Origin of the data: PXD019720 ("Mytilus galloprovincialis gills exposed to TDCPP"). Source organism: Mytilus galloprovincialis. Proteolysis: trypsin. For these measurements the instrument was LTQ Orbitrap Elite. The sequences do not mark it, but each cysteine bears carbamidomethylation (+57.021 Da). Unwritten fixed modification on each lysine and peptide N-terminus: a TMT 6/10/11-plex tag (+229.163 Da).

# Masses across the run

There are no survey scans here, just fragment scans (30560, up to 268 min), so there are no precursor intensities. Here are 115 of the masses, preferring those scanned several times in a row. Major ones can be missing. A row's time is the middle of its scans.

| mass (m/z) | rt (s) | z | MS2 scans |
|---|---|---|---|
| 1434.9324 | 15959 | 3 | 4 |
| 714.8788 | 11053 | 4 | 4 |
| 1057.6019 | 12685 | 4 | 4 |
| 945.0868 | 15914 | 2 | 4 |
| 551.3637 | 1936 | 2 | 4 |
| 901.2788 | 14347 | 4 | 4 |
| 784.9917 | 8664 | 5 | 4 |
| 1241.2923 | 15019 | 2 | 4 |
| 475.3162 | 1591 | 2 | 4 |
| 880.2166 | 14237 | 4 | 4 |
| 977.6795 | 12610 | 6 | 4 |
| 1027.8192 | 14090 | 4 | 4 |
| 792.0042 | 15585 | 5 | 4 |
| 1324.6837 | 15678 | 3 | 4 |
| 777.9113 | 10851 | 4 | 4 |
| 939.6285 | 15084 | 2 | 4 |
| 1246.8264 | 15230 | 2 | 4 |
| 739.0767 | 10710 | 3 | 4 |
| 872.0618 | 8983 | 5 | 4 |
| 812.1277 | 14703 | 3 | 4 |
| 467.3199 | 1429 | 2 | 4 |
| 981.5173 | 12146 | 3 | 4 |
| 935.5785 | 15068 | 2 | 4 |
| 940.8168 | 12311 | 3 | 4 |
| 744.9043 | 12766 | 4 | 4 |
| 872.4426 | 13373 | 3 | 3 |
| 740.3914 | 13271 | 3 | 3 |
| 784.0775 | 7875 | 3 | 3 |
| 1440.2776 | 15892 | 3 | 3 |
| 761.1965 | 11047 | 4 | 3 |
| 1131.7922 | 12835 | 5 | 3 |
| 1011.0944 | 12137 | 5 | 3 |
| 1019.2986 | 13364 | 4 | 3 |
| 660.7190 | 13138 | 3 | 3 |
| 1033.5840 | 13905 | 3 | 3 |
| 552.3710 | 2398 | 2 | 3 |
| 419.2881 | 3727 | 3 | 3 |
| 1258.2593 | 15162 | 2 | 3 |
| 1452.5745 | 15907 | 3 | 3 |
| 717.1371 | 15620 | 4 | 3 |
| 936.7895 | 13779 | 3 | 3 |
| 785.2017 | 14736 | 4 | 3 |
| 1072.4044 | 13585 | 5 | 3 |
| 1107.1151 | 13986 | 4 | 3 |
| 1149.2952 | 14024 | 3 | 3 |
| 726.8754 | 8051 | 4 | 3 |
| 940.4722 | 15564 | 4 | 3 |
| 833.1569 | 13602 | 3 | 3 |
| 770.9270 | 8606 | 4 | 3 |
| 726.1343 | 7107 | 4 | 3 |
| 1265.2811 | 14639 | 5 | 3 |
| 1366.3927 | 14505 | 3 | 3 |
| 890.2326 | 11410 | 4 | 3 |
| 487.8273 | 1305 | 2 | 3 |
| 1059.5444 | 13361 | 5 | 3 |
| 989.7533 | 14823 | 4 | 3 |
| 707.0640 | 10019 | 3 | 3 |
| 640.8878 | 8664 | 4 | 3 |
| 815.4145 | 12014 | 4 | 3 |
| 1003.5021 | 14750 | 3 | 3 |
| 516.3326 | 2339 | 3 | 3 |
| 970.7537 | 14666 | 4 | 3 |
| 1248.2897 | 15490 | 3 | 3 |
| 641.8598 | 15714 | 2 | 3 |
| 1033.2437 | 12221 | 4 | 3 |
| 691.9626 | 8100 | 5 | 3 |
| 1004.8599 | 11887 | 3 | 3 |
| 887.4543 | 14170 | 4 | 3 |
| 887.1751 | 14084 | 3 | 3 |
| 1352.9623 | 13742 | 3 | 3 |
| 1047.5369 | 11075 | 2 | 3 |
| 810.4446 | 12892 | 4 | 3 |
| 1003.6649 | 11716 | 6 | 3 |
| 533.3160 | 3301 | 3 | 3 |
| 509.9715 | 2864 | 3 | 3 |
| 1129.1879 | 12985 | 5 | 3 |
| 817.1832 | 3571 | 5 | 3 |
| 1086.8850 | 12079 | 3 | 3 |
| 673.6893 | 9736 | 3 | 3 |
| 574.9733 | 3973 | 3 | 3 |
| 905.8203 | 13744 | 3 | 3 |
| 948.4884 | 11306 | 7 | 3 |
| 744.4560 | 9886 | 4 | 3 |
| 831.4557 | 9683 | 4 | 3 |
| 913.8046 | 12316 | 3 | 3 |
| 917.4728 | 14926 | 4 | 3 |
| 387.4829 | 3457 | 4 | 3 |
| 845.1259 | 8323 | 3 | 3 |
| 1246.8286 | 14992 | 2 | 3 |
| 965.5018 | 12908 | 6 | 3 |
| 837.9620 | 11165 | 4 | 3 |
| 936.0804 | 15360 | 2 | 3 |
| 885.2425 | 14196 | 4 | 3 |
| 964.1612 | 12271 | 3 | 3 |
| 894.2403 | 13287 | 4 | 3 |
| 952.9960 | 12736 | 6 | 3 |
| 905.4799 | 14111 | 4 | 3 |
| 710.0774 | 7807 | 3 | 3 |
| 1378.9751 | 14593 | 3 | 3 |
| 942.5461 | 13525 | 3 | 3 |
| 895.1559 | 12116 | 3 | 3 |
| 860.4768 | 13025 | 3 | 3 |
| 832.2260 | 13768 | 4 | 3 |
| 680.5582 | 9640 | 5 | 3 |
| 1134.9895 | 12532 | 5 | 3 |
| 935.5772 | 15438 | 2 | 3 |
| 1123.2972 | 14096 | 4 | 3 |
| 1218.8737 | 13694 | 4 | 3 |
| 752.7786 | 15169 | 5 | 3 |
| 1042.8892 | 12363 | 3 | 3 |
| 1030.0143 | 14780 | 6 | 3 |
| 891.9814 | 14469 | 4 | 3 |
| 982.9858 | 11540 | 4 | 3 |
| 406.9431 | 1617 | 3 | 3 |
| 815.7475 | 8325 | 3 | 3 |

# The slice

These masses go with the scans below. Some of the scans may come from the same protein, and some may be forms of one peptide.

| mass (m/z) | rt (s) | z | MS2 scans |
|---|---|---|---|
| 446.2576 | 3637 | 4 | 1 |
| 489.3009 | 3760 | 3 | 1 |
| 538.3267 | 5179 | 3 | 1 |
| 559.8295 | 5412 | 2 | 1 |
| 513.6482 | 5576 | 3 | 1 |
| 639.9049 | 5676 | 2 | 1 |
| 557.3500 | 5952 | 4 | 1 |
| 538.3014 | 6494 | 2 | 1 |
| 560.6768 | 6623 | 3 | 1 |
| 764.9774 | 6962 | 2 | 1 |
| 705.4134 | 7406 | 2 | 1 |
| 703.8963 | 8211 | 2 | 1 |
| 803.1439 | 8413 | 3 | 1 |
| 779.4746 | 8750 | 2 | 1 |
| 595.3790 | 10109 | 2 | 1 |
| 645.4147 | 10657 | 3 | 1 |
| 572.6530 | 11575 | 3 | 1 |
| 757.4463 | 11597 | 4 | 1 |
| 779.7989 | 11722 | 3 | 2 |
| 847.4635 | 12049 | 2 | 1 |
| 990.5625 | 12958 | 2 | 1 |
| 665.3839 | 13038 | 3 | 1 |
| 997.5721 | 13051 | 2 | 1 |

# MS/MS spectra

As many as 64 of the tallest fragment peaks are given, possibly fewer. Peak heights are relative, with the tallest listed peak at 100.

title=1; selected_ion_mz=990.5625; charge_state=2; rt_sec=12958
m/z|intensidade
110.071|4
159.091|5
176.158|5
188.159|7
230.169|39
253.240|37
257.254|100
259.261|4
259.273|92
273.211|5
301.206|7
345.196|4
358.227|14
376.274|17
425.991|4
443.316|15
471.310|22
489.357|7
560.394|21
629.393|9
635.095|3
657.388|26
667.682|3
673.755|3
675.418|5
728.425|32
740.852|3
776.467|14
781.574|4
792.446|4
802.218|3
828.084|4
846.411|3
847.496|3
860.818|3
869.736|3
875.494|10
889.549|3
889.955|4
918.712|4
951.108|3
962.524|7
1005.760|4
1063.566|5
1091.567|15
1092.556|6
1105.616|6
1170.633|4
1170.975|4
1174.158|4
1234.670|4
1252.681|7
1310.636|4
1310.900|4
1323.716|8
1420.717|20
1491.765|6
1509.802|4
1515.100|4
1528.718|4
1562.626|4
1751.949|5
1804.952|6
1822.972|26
Best candidate: AGLWAFSEITDAIK - 0.99
Protein: a variant or close relative of EF-hand domain-containing protein (MGAL_10B074860, A0A8B6GHU1)
Matched peaks:
376.274,y(1)
489.357,y(2)
560.394,y(3)
675.418,y(4)
776.467,y(5)
889.549,y(6)
1105.616,y(8)
1252.681,y(9)
1323.716,y(10)
1509.802,y(11)
301.206,b(1)
358.227,b(2)
471.310,b(3)
657.388,b(4)
728.425,b(5)
875.494,b(6)
962.524,b(7)
1091.567,b(8)
1420.717,b(11)
1491.765,b(12)
1234.670,y(9)-18
273.211,a(1)
443.316,a(3)
629.393,a(4)
847.496,a(6)
1063.566,a(8)
159.091,Imm-W
230.169,intact tag

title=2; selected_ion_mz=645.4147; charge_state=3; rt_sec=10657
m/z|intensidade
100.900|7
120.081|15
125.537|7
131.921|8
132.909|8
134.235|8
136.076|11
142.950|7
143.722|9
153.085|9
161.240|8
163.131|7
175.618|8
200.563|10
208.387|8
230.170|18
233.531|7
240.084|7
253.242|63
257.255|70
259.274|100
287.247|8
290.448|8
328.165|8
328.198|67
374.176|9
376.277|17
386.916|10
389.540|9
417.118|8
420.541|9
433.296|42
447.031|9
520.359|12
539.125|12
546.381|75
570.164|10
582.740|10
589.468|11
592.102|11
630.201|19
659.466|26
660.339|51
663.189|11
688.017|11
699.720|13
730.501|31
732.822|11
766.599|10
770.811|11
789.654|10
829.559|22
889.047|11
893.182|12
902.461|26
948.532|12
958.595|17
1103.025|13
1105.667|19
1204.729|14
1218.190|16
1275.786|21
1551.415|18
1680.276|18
Best candidate: KLEEFVAILGK - 0.99
Protein: Inosine triphosphate pyrophosphatase (MGAL_10B078439, A0A8B6HH69)
Matched peaks:
376.277,y(1)
433.296,y(2)
546.381,y(3)
659.466,y(4)
730.501,y(5)
829.559,b(3)
958.595,b(4)
1105.667,b(5)
1204.729,b(6)
1275.786,b(7)
120.081,Imm-F
230.170,intact tag

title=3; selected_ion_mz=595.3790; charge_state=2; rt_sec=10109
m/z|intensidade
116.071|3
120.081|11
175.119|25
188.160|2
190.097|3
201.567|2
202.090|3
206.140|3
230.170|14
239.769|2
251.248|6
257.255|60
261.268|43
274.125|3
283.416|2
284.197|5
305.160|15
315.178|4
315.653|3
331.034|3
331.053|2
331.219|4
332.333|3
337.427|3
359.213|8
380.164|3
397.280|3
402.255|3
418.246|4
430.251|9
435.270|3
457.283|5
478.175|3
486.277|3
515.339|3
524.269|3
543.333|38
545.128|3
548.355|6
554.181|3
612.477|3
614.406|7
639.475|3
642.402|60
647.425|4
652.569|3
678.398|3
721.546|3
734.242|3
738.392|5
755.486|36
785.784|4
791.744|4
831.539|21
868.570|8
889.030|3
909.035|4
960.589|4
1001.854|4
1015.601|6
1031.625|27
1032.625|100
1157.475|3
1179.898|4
Best candidate: EALVILFR - 0.99
Protein: Amine oxidase (MGAL_10B017366, A0A8B6DLG4)
Matched peaks:
175.119,y(1)
435.270,y(3)
548.355,y(4)
647.425,y(5)
831.539,y(7)
359.213,b(1)
430.251,b(2)
543.333,b(3)
642.402,b(4)
755.486,b(5)
868.570,b(6)
305.160,y(2)-17
418.246,y(3)-17
331.219,a(1)
402.255,a(2)
515.339,a(3)
614.406,a(4)
284.197,internal-ALV
397.280,internal-ALVI
120.081,Imm-F
230.170,intact tag

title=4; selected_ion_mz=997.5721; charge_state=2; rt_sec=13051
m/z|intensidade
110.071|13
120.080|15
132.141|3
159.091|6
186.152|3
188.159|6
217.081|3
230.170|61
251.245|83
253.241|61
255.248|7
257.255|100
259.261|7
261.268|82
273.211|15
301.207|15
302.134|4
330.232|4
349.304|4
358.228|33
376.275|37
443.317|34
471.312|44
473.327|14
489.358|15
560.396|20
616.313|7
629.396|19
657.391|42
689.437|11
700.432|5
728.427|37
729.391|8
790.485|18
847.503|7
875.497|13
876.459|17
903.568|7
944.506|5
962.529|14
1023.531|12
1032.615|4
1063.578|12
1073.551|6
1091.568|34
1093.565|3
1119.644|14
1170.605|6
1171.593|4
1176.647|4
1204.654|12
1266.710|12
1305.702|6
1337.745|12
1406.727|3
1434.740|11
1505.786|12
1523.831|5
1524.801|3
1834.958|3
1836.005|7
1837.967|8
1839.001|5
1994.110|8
Best candidate: AGLWAFSEITEAIK - 0.99
Protein: EF-hand domain-containing protein (MGAL_10B074860, A0A8B6GHU1)
Matched peaks:
376.275,y(1)
489.358,y(2)
560.396,y(3)
689.437,y(4)
790.485,y(5)
903.568,y(6)
1032.615,y(7)
1119.644,y(8)
1266.710,y(9)
1337.745,y(10)
1523.831,y(11)
301.207,b(1)
358.228,b(2)
471.312,b(3)
657.391,b(4)
728.427,b(5)
875.497,b(6)
962.529,b(7)
1091.568,b(8)
1204.654,b(9)
1305.702,b(10)
1434.740,b(11)
1505.786,b(12)
1073.551,b(8)-18
273.211,a(1)
330.232,a(2)
443.317,a(3)
629.396,a(4)
700.432,a(5)
847.503,a(6)
1063.578,a(8)
217.081,internal-SE
302.134,internal-TEA
120.080,Imm-F
159.091,Imm-W
230.170,intact tag

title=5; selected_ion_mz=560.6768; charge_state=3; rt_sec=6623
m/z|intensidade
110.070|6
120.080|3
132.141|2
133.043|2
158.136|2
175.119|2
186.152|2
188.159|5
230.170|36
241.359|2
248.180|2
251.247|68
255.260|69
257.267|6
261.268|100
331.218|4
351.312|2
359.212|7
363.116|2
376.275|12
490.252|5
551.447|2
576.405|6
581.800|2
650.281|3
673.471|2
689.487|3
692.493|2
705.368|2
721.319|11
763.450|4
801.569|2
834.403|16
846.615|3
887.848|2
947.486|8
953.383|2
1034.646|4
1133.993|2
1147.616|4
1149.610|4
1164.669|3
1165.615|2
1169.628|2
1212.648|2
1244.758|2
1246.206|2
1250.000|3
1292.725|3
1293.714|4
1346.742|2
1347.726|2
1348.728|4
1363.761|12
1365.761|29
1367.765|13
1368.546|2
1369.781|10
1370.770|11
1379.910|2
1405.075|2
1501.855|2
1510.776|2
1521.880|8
Best candidate: EMCALLKK - 0.90
Protein: EF-hand domain-containing protein (MGAL_10B074860, A0A8B6GHU1)
Matched peaks:
376.275,y(1)
846.615,y(3)
359.212,b(1)
490.252,b(2)
650.281,b(3)
721.319,b(4)
834.403,b(5)
947.486,b(6)
331.218,a(1)
133.043,Imm-C(cam)
230.170,intact tag

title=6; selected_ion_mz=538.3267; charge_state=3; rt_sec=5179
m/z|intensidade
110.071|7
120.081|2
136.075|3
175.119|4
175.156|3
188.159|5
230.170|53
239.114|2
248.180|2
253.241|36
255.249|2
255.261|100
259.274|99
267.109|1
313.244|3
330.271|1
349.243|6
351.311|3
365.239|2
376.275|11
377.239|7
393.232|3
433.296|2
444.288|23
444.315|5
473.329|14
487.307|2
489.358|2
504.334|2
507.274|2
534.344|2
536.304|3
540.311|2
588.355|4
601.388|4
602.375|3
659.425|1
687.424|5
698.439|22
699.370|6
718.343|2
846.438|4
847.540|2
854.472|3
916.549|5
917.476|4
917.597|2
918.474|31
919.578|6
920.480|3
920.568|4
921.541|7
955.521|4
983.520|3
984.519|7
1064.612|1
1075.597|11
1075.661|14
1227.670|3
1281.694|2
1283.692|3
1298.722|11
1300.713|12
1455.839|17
Best candidate: YNFKEPK - 0.70; alternatively other - 0.30
Protein: Amine oxidase (MGAL_10B017366, A0A8B6DLG4), if the peptide is right
Matched peaks:
376.275,y(1)
473.329,y(2)
602.375,y(3)
393.232,b(1)
507.274,b(2)
365.239,a(1)
120.081,Imm-F
136.075,Imm-Y
230.170,intact tag

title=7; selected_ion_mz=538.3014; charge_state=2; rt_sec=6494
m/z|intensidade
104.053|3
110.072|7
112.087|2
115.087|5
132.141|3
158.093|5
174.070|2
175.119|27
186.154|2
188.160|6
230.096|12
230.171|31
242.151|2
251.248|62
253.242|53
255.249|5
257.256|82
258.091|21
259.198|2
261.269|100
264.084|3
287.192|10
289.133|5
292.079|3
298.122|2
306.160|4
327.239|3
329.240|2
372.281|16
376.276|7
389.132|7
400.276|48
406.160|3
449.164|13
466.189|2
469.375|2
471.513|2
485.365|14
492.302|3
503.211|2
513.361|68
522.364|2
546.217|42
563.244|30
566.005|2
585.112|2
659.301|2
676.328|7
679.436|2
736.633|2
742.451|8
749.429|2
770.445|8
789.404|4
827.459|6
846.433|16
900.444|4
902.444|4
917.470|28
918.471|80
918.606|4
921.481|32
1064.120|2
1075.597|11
Best candidate: GLIPCMR - 0.99
Protein: EF-hand domain-containing protein (MGAL_10B074860, A0A8B6GHU1)
Matched peaks:
175.119,y(1)
306.160,y(2)
466.189,y(3)
563.244,y(4)
676.328,y(5)
789.404,y(6)
287.192,b(1)
400.276,b(2)
513.361,b(3)
770.445,b(5)
158.093,y(1)-17
289.133,y(2)-17
449.164,y(3)-17
546.217,y(4)-17
659.301,y(5)-17
259.198,a(1)
372.281,a(2)
485.365,a(3)
742.451,a(5)
1075.597,parent
389.132,internal-PCM
104.053,Imm-M
112.087,Imm-R-17
230.171,intact tag

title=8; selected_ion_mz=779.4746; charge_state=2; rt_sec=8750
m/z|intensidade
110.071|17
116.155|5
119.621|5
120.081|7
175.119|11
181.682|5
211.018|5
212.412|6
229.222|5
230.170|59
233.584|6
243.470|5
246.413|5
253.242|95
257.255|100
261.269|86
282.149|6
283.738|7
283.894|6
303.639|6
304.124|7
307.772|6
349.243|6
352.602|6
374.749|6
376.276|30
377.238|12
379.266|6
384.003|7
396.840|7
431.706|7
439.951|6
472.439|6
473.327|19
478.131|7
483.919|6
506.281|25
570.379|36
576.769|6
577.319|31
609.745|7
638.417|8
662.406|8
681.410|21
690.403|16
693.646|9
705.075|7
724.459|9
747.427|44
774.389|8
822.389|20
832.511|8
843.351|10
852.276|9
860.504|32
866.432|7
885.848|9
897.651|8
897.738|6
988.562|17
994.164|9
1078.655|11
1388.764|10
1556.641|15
Best candidate: FEALGIQPPK - 0.99
Protein: 26S proteasome regulatory subunit T5 (MGAL_10B045249, A0A8B6BI87)
Matched peaks:
376.276,y(1)
473.327,y(2)
570.379,y(3)
377.238,b(1)
506.281,b(2)
577.319,b(3)
690.403,b(4)
747.427,b(5)
860.504,b(6)
988.562,b(7)
681.410,y(4)-17
349.243,a(1)
662.406,a(4)
832.511,a(6)
120.081,Imm-F
230.170,intact tag

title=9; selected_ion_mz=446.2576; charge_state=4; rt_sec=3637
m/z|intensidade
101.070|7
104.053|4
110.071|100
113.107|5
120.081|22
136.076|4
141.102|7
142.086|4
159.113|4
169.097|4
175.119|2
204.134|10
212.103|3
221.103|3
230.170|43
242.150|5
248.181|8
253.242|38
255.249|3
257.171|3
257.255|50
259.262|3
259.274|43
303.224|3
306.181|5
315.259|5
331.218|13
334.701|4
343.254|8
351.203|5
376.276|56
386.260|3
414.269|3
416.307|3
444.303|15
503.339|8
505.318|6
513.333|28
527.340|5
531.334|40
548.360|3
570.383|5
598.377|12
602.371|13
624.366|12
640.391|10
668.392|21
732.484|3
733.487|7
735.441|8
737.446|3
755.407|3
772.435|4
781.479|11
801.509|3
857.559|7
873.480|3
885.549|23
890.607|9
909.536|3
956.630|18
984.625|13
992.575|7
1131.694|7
Best candidate: TLSHLQTMQHK - 0.99
Protein: Long-chain-acyl-CoA dehydrogenase (MGAL_10B011038, A0A8B6FHR5)
Matched peaks:
376.276,y(1)
513.333,y(2)
257.171,y(2)^2
772.435,y(4)
873.480,y(5)
331.218,b(1)
444.303,b(2)
531.334,b(3)
668.392,b(4)
334.701,b(4)^2
781.479,b(5)
909.536,b(6)
624.366,y(3)-17
755.407,y(4)-17
992.575,b(7)-18
303.224,a(1)
416.307,a(2)
503.339,a(3)
242.150,internal-LQ
101.070,Imm-Q
104.053,Imm-M
110.071,Imm-H
230.170,intact tag

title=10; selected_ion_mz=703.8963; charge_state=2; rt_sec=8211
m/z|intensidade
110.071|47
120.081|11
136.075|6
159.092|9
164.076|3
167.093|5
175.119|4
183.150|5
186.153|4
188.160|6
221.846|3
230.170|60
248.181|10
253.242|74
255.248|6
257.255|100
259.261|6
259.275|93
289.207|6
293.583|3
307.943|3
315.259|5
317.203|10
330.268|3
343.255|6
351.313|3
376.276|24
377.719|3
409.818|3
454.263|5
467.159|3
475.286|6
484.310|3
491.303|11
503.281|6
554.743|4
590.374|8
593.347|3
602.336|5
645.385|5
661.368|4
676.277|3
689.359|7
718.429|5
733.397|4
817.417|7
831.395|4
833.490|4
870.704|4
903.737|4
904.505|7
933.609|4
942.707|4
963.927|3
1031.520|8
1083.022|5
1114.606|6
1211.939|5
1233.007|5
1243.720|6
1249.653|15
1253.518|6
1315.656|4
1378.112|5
Best candidate: SWWQVDK - 0.99
Protein: Uncharacterized protein (MGAL_10B001926, A0A8B6BMU8)
Matched peaks:
376.276,y(1)
491.303,y(2)
590.374,y(3)
718.429,y(4)
904.505,y(5)
317.203,b(1)
503.281,b(2)
689.359,b(3)
817.417,b(4)
1031.520,b(6)
289.207,a(1)
475.286,a(2)
661.368,a(3)
159.092,Imm-W
230.170,intact tag

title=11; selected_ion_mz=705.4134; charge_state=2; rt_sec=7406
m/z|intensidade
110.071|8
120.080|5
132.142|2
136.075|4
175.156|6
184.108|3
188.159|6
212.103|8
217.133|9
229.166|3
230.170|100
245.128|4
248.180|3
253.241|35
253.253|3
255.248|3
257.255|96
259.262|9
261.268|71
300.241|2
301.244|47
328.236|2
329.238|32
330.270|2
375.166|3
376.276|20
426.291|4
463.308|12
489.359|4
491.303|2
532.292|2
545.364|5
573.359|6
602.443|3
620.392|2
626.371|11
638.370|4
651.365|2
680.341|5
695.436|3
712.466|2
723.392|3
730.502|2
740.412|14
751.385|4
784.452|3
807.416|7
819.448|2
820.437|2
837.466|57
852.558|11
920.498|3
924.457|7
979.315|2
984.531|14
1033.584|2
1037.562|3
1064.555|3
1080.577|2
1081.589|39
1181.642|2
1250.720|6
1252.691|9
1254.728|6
Best candidate: VPFPNYSK - 0.99
Protein: Amine oxidase (MGAL_10B017366, A0A8B6DLG4)
Matched peaks:
376.276,y(1)
463.308,y(2)
626.371,y(3)
740.412,y(4)
837.466,y(5)
984.531,y(6)
1081.589,y(7)
329.238,b(1)
426.291,b(2)
573.359,b(3)
784.452,b(5)
723.392,y(4)-17
820.437,y(5)-17
1064.555,y(7)-17
532.292,y(7)-18^2
301.244,a(1)
545.364,a(3)
375.166,internal-PNY
120.080,Imm-F
136.075,Imm-Y
230.170,intact tag

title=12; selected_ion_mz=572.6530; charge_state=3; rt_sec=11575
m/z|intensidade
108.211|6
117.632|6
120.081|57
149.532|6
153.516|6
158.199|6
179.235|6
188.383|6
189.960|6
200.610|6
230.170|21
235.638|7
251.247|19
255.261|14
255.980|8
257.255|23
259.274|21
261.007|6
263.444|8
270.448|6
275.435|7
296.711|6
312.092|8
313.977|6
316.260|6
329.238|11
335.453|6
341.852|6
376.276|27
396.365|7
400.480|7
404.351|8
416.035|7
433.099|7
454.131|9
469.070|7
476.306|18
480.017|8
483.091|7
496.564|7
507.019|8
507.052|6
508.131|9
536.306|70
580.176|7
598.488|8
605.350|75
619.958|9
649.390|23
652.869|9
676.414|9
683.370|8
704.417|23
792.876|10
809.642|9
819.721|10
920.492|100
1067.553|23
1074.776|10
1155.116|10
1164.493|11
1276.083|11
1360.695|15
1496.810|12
Best candidate: VFEVTDFLCK - 0.99
Protein: EF-hand domain-containing protein (MGAL_10B074860, A0A8B6GHU1)
Matched peaks:
376.276,y(1)
536.306,y(2)
649.390,y(3)
329.238,b(1)
476.306,b(2)
605.350,b(3)
704.417,b(4)
920.492,b(6)
1067.553,b(7)
120.081,Imm-F
230.170,intact tag

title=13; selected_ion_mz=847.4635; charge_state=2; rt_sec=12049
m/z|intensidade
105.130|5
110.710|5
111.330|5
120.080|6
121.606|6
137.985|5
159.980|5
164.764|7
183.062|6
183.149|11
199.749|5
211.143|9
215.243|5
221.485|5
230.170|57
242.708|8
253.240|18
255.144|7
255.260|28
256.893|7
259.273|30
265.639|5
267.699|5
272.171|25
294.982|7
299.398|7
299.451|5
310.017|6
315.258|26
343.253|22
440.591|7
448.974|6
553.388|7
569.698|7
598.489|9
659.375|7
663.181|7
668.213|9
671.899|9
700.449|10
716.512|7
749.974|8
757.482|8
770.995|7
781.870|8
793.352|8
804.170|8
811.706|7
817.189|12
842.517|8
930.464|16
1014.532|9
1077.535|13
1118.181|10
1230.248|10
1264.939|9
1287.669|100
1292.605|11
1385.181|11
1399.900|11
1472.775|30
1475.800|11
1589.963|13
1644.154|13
Best candidate: LPLFGLM(+15.99)FEEPR - 0.90
Protein: EF-hand domain-containing protein (MGAL_10B074860, A0A8B6GHU1)
Matched peaks:
272.171,y(2)
343.253,b(1)
553.388,b(3)
700.449,b(4)
757.482,b(5)
255.144,y(2)-17
930.464,y(8)-64
1077.535,y(9)-64
1287.669,y(11)-64
315.258,a(1)
120.080,Imm-F
230.170,intact tag

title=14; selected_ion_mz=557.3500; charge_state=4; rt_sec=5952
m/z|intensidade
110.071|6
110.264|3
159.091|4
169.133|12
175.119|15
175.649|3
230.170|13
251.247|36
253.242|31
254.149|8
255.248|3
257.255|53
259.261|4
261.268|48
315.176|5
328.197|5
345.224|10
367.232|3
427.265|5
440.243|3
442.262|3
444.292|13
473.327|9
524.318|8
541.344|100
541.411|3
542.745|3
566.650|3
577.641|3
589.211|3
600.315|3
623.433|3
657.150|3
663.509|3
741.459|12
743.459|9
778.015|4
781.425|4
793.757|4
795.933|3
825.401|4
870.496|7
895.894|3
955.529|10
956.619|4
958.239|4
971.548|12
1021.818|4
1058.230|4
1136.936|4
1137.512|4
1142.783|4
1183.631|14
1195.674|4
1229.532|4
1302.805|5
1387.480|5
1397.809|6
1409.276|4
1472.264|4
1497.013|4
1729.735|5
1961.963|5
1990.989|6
Best candidate: KKVPDTESIPVGLR - 0.99
Protein: EF-hand domain-containing protein (MGAL_10B074860, A0A8B6GHU1)
Matched peaks:
175.119,y(1)
345.224,y(3)
444.292,y(4)
541.344,y(5)
741.459,y(7)
870.496,y(8)
971.548,y(9)
1183.631,y(11)
743.459,b(7)^2
328.197,y(3)-17
427.265,y(4)-17
524.318,y(5)-17
254.149,internal-PVG
367.232,internal-IPVG
230.170,intact tag

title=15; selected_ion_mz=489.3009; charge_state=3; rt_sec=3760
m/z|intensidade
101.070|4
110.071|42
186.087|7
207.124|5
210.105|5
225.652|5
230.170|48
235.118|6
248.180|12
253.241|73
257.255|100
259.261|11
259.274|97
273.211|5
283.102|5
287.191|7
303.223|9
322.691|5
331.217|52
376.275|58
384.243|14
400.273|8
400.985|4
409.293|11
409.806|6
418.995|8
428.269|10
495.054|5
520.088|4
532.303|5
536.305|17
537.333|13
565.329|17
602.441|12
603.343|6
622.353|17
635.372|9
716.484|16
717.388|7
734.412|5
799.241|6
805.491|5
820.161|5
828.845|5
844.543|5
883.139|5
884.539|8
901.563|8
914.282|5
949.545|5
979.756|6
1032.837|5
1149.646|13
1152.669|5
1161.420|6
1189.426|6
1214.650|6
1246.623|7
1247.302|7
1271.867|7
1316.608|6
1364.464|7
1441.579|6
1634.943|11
Best candidate: TPHGQNLLK - 0.99
Protein: EF-hand domain-containing protein (MGAL_10B074860, A0A8B6GHU1)
Matched peaks:
376.275,y(1)
602.441,y(3)
716.484,y(4)
844.543,y(5)
901.563,y(6)
331.217,b(1)
428.269,b(2)
565.329,b(3)
622.353,b(4)
884.539,y(6)-17
303.223,a(1)
400.273,a(2)
537.333,a(3)
101.070,Imm-Q
110.071,Imm-H
230.170,intact tag

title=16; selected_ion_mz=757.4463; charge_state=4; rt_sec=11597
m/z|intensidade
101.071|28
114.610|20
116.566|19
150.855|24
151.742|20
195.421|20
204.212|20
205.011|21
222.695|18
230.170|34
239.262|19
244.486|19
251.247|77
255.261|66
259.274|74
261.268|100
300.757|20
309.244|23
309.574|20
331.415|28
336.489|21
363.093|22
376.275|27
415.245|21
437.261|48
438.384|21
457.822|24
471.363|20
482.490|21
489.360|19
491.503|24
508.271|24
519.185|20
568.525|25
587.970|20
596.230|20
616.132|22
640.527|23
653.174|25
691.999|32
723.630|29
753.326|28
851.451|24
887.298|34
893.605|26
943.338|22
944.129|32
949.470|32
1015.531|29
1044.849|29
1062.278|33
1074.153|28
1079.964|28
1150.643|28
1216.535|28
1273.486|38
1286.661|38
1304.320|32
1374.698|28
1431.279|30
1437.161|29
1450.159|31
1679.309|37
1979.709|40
Best candidate: no reliable match

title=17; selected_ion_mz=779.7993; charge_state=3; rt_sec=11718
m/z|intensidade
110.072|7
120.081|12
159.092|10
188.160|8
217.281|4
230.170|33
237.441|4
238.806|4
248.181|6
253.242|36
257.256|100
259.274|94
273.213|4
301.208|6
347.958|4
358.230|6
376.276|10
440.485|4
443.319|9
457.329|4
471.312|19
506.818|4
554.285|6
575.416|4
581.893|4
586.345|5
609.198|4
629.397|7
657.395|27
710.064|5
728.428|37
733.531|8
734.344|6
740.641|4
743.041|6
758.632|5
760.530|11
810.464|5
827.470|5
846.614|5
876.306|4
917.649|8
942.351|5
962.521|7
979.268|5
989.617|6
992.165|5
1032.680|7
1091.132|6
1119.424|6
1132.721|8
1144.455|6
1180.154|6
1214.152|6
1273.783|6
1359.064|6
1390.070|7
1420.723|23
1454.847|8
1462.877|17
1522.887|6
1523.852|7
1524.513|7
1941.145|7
Compared with scan 1, the neutral mass is about 357.27 Da heavier. Recurring here: scan 1's b(1), b(2), b(3), b(4), b(5), b(7), b(11) and y(1). Shifted by that mass: that scan's y(2) to 846.614 (y(3) here), y(3) to 917.649 (y(4) here), y(4) to 1032.680 (y(5) here), y(8) to 1462.877 (y(9) here).
Best candidate: AGLWAFSEITDAIKK - 0.99
Protein: a variant or close relative of EF-hand domain-containing protein (MGAL_10B074860, A0A8B6GHU1)
Matched peaks:
376.276,y(1)
733.531,y(2)
846.614,y(3)
917.649,y(4)
1032.680,y(5)
1462.877,y(9)
301.208,b(1)
358.230,b(2)
471.312,b(3)
657.395,b(4)
728.428,b(5)
962.521,b(7)
1420.723,b(11)
273.213,a(1)
443.319,a(3)
629.397,a(4)
120.081,Imm-F
159.092,Imm-W
230.170,intact tag

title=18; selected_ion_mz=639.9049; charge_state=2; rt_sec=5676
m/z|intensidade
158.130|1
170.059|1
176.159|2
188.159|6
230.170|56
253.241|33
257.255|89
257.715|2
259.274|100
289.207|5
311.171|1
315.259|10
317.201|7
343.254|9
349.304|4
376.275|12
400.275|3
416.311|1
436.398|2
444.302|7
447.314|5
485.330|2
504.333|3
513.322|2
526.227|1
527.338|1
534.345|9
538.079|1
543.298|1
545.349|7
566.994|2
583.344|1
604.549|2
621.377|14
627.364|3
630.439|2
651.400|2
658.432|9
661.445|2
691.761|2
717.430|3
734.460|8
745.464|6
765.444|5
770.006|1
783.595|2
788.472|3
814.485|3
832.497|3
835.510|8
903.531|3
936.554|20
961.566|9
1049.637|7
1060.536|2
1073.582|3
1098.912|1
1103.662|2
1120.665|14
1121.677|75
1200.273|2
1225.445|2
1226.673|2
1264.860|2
Best candidate: ITTLSSAK - 0.99
Protein: a variant or close relative of EF-hand domain-containing protein (MGAL_10B074860, A0A8B6GHU1)
Matched peaks:
376.275,y(1)
447.314,y(2)
534.345,y(3)
621.377,y(4)
734.460,y(5)
835.510,y(6)
936.554,y(7)
343.254,b(1)
444.302,b(2)
545.349,b(3)
658.432,b(4)
745.464,b(5)
832.497,b(6)
903.531,b(7)
717.430,y(5)-17
527.338,b(3)-18
814.485,b(6)-18
315.259,a(1)
630.439,a(4)
230.170,intact tag
Likely co-fragmented peptide: SPVNFQK (2+), giving y(2) 504.333, b(3) 513.322, b(4) 627.364, y(3) 651.400, y(4) 765.444, y(6) 961.566

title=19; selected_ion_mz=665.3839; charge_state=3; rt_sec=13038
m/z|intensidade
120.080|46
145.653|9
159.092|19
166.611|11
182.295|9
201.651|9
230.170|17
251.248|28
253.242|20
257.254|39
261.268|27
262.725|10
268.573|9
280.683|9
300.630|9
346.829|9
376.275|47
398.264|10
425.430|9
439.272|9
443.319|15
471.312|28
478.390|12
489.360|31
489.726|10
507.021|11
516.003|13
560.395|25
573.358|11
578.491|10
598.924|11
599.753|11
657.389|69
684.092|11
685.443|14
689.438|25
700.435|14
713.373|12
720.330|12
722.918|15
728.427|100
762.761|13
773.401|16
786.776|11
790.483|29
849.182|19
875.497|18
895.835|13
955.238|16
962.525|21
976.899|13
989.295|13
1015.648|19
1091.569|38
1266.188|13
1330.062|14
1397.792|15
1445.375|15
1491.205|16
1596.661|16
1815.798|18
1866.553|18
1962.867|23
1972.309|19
Same neutral mass as scan 4, in a different charge state and at about the same time. Shared peaks include scan 4's b(6), b(7), b(8), y(1), y(2), y(3), y(4) and y(5).
Best candidate: AGLWAFSEITEAIK - 0.99
Protein: EF-hand domain-containing protein (MGAL_10B074860, A0A8B6GHU1)
Matched peaks:
376.275,y(1)
489.360,y(2)
560.395,y(3)
689.438,y(4)
790.483,y(5)
471.312,b(3)
657.389,b(4)
728.427,b(5)
875.497,b(6)
962.525,b(7)
1091.569,b(8)
443.319,a(3)
700.435,a(5)
120.080,Imm-F
159.092,Imm-W
230.170,intact tag

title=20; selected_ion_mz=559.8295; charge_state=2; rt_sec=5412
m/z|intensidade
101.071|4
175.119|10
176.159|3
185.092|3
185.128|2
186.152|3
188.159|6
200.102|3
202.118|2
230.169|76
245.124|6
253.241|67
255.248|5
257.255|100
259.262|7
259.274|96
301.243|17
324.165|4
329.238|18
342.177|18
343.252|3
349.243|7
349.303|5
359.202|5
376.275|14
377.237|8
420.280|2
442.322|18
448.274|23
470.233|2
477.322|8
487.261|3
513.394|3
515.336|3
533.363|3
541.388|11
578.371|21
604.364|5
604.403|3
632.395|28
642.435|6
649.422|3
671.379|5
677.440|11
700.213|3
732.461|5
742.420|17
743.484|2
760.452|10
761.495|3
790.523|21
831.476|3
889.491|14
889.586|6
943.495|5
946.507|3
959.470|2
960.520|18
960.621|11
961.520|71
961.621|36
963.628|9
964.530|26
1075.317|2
Best candidate: FAIAQPSR - 0.98
Protein: Uncharacterized protein (MGAL_10B087404, A0A8B6FSV1)
Matched peaks:
175.119,y(1)
359.202,y(3)
487.261,y(4)
671.379,y(6)
742.420,y(7)
377.237,b(1)
448.274,b(2)
632.395,b(4)
760.452,b(5)
245.124,y(2)-17
342.177,y(3)-17
470.233,y(4)-17
349.243,a(1)
420.280,a(2)
533.363,a(3)
604.403,a(4)
732.461,a(5)
101.071,Imm-Q
230.169,intact tag

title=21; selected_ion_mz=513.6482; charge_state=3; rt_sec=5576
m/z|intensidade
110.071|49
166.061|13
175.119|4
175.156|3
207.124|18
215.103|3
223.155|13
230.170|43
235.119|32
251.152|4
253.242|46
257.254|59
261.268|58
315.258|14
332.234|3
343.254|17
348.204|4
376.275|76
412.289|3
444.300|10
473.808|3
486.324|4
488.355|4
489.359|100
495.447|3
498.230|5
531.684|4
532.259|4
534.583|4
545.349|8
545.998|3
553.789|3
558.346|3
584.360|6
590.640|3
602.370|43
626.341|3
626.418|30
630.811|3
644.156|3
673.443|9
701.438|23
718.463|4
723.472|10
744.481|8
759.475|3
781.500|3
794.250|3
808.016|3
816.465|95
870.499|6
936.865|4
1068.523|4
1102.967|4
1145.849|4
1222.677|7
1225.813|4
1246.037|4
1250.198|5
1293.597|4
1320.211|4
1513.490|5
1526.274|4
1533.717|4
Best candidate: ITTGVDPHIK - 0.99
Protein: EF-hand domain-containing protein (MGAL_10B074860, A0A8B6GHU1)
Matched peaks:
376.275,y(1)
489.359,y(2)
626.418,y(3)
723.472,y(4)
343.254,b(1)
444.300,b(2)
545.349,b(3)
602.370,b(4)
701.438,b(5)
816.465,b(6)
584.360,b(4)-18
315.258,a(1)
673.443,a(5)
207.124,internal-PH-28
215.103,internal-VD
223.155,internal-HI-28
235.119,internal-PH
251.152,internal-HI
348.204,internal-PHI
110.071,Imm-H
230.170,intact tag

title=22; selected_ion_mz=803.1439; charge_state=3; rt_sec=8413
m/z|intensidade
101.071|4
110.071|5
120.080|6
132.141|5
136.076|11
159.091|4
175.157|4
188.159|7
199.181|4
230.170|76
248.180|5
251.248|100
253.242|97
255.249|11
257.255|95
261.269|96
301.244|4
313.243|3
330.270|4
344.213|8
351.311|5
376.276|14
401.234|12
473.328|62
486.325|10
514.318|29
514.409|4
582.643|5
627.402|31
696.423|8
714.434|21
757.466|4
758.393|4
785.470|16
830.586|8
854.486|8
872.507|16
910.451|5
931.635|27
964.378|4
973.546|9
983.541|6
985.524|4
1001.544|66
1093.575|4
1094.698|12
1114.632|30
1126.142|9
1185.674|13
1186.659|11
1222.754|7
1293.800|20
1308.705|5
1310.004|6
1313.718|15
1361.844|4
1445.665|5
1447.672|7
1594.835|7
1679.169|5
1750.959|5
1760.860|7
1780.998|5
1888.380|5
Best candidate: NGLLSASELAQYTKPK - 0.99
Protein: EF-hand domain-containing protein (MGAL_10B070001, A0A8B6GZJ6)
Matched peaks:
376.276,y(1)
473.328,y(2)
830.586,y(3)
931.635,y(4)
1094.698,y(5)
1222.754,y(6)
1293.800,y(7)
344.213,b(1)
401.234,b(2)
514.318,b(3)
627.402,b(4)
714.434,b(5)
785.470,b(6)
872.507,b(7)
1001.544,b(8)
1114.632,b(9)
1185.674,b(10)
1313.718,b(11)
696.423,b(5)-18
854.486,b(7)-18
983.541,b(8)-18
486.325,a(3)
973.546,a(8)
101.071,Imm-Q
136.076,Imm-Y
230.170,intact tag

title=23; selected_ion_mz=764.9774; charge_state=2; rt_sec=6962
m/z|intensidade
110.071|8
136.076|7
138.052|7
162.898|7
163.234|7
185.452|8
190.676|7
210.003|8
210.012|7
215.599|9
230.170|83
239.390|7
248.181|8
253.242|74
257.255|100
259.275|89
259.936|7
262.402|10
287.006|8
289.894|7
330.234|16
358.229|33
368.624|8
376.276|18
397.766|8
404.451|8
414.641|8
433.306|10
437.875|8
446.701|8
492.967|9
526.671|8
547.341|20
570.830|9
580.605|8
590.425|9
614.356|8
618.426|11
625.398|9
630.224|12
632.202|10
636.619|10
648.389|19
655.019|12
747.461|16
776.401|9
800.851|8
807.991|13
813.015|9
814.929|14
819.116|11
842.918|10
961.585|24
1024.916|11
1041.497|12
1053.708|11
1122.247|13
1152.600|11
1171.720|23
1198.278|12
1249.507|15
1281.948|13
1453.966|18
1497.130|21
Best candidate: QPITLVTGNK - 0.85; alternatively other - 0.15
Protein: Inosine triphosphate pyrophosphatase (MGAL_10B078439, A0A8B6HH69)
Matched peaks:
376.276,y(1)
547.341,y(3)
648.389,y(4)
747.461,y(5)
961.585,y(7)
1171.720,y(9)
358.229,b(1)
330.234,a(1)
230.170,intact tag

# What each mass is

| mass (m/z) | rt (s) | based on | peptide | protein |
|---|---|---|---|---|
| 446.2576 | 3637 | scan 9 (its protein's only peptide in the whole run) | TLSHLQTMQHK | Long-chain-acyl-CoA dehydrogenase (A0A8B6FHR5) (rests on one peptide) |
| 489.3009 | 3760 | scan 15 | TPHGQNLLK | EF-hand domain-containing protein (A0A8B6GHU1) |
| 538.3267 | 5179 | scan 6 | YNFKEPK (uncertain) | Amine oxidase (A0A8B6DLG4), if the peptide is right |
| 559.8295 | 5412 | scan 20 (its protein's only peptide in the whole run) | FAIAQPSR | Uncharacterized protein (A0A8B6FSV1) (rests on one peptide) |
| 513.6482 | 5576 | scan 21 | ITTGVDPHIK | EF-hand domain-containing protein (A0A8B6GHU1) |
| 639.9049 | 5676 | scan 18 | ITTLSSAK | a variant or close relative of EF-hand domain-containing protein (A0A8B6GHU1) |
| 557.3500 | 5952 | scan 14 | KKVPDTESIPVGLR | EF-hand domain-containing protein (A0A8B6GHU1) |
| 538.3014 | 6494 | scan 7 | GLIPCMR | EF-hand domain-containing protein (A0A8B6GHU1) |
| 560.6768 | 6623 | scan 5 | EMCALLKK | EF-hand domain-containing protein (A0A8B6GHU1) |
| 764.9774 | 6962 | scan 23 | QPITLVTGNK | Inosine triphosphate pyrophosphatase (A0A8B6HH69) |
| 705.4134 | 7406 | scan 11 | VPFPNYSK | Amine oxidase (A0A8B6DLG4) |
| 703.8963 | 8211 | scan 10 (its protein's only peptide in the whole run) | SWWQVDK | Uncharacterized protein (A0A8B6BMU8) (rests on one peptide) |
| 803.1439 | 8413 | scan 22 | NGLLSASELAQYTKPK | EF-hand domain-containing protein (A0A8B6GZJ6) |
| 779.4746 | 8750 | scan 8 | FEALGIQPPK | 26S proteasome regulatory subunit T5 (A0A8B6BI87) |
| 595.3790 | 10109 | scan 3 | EALVILFR | Amine oxidase (A0A8B6DLG4) |
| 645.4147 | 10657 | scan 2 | KLEEFVAILGK | Inosine triphosphate pyrophosphatase (A0A8B6HH69) |
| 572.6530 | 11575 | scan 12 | VFEVTDFLCK | EF-hand domain-containing protein (A0A8B6GHU1) |
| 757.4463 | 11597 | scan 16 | not assigned | - |
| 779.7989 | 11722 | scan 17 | AGLWAFSEITDAIKK | a variant or close relative of EF-hand domain-containing protein (A0A8B6GHU1) |
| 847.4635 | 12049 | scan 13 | LPLFGLM(+15.99)FEEPR | EF-hand domain-containing protein (A0A8B6GHU1) |
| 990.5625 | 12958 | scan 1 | AGLWAFSEITDAIK | a variant or close relative of EF-hand domain-containing protein (A0A8B6GHU1) |
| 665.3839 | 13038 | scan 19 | AGLWAFSEITEAIK | EF-hand domain-containing protein (A0A8B6GHU1) |
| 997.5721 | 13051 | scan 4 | AGLWAFSEITEAIK | EF-hand domain-containing protein (A0A8B6GHU1) |

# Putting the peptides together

- Scans 1, 4, 5, 7, 12, 13, 14, 15, 17, 18, 19 and 21: 11 peptides of EF-hand domain-containing protein (MGAL_10B074860, A0A8B6GHU1) or of its close relatives.
- Scans 2 and 23: 2 peptides of Inosine triphosphate pyrophosphatase (MGAL_10B078439, A0A8B6HH69). These scans cover residues 343-352 and 354-364 of its 530 residues.
- Scans 3 and 11: 2 peptides of Amine oxidase (MGAL_10B017366, A0A8B6DLG4). These scans cover residues 130-137 and 298-305 of its 790 residues. Scan 6 may belong here too.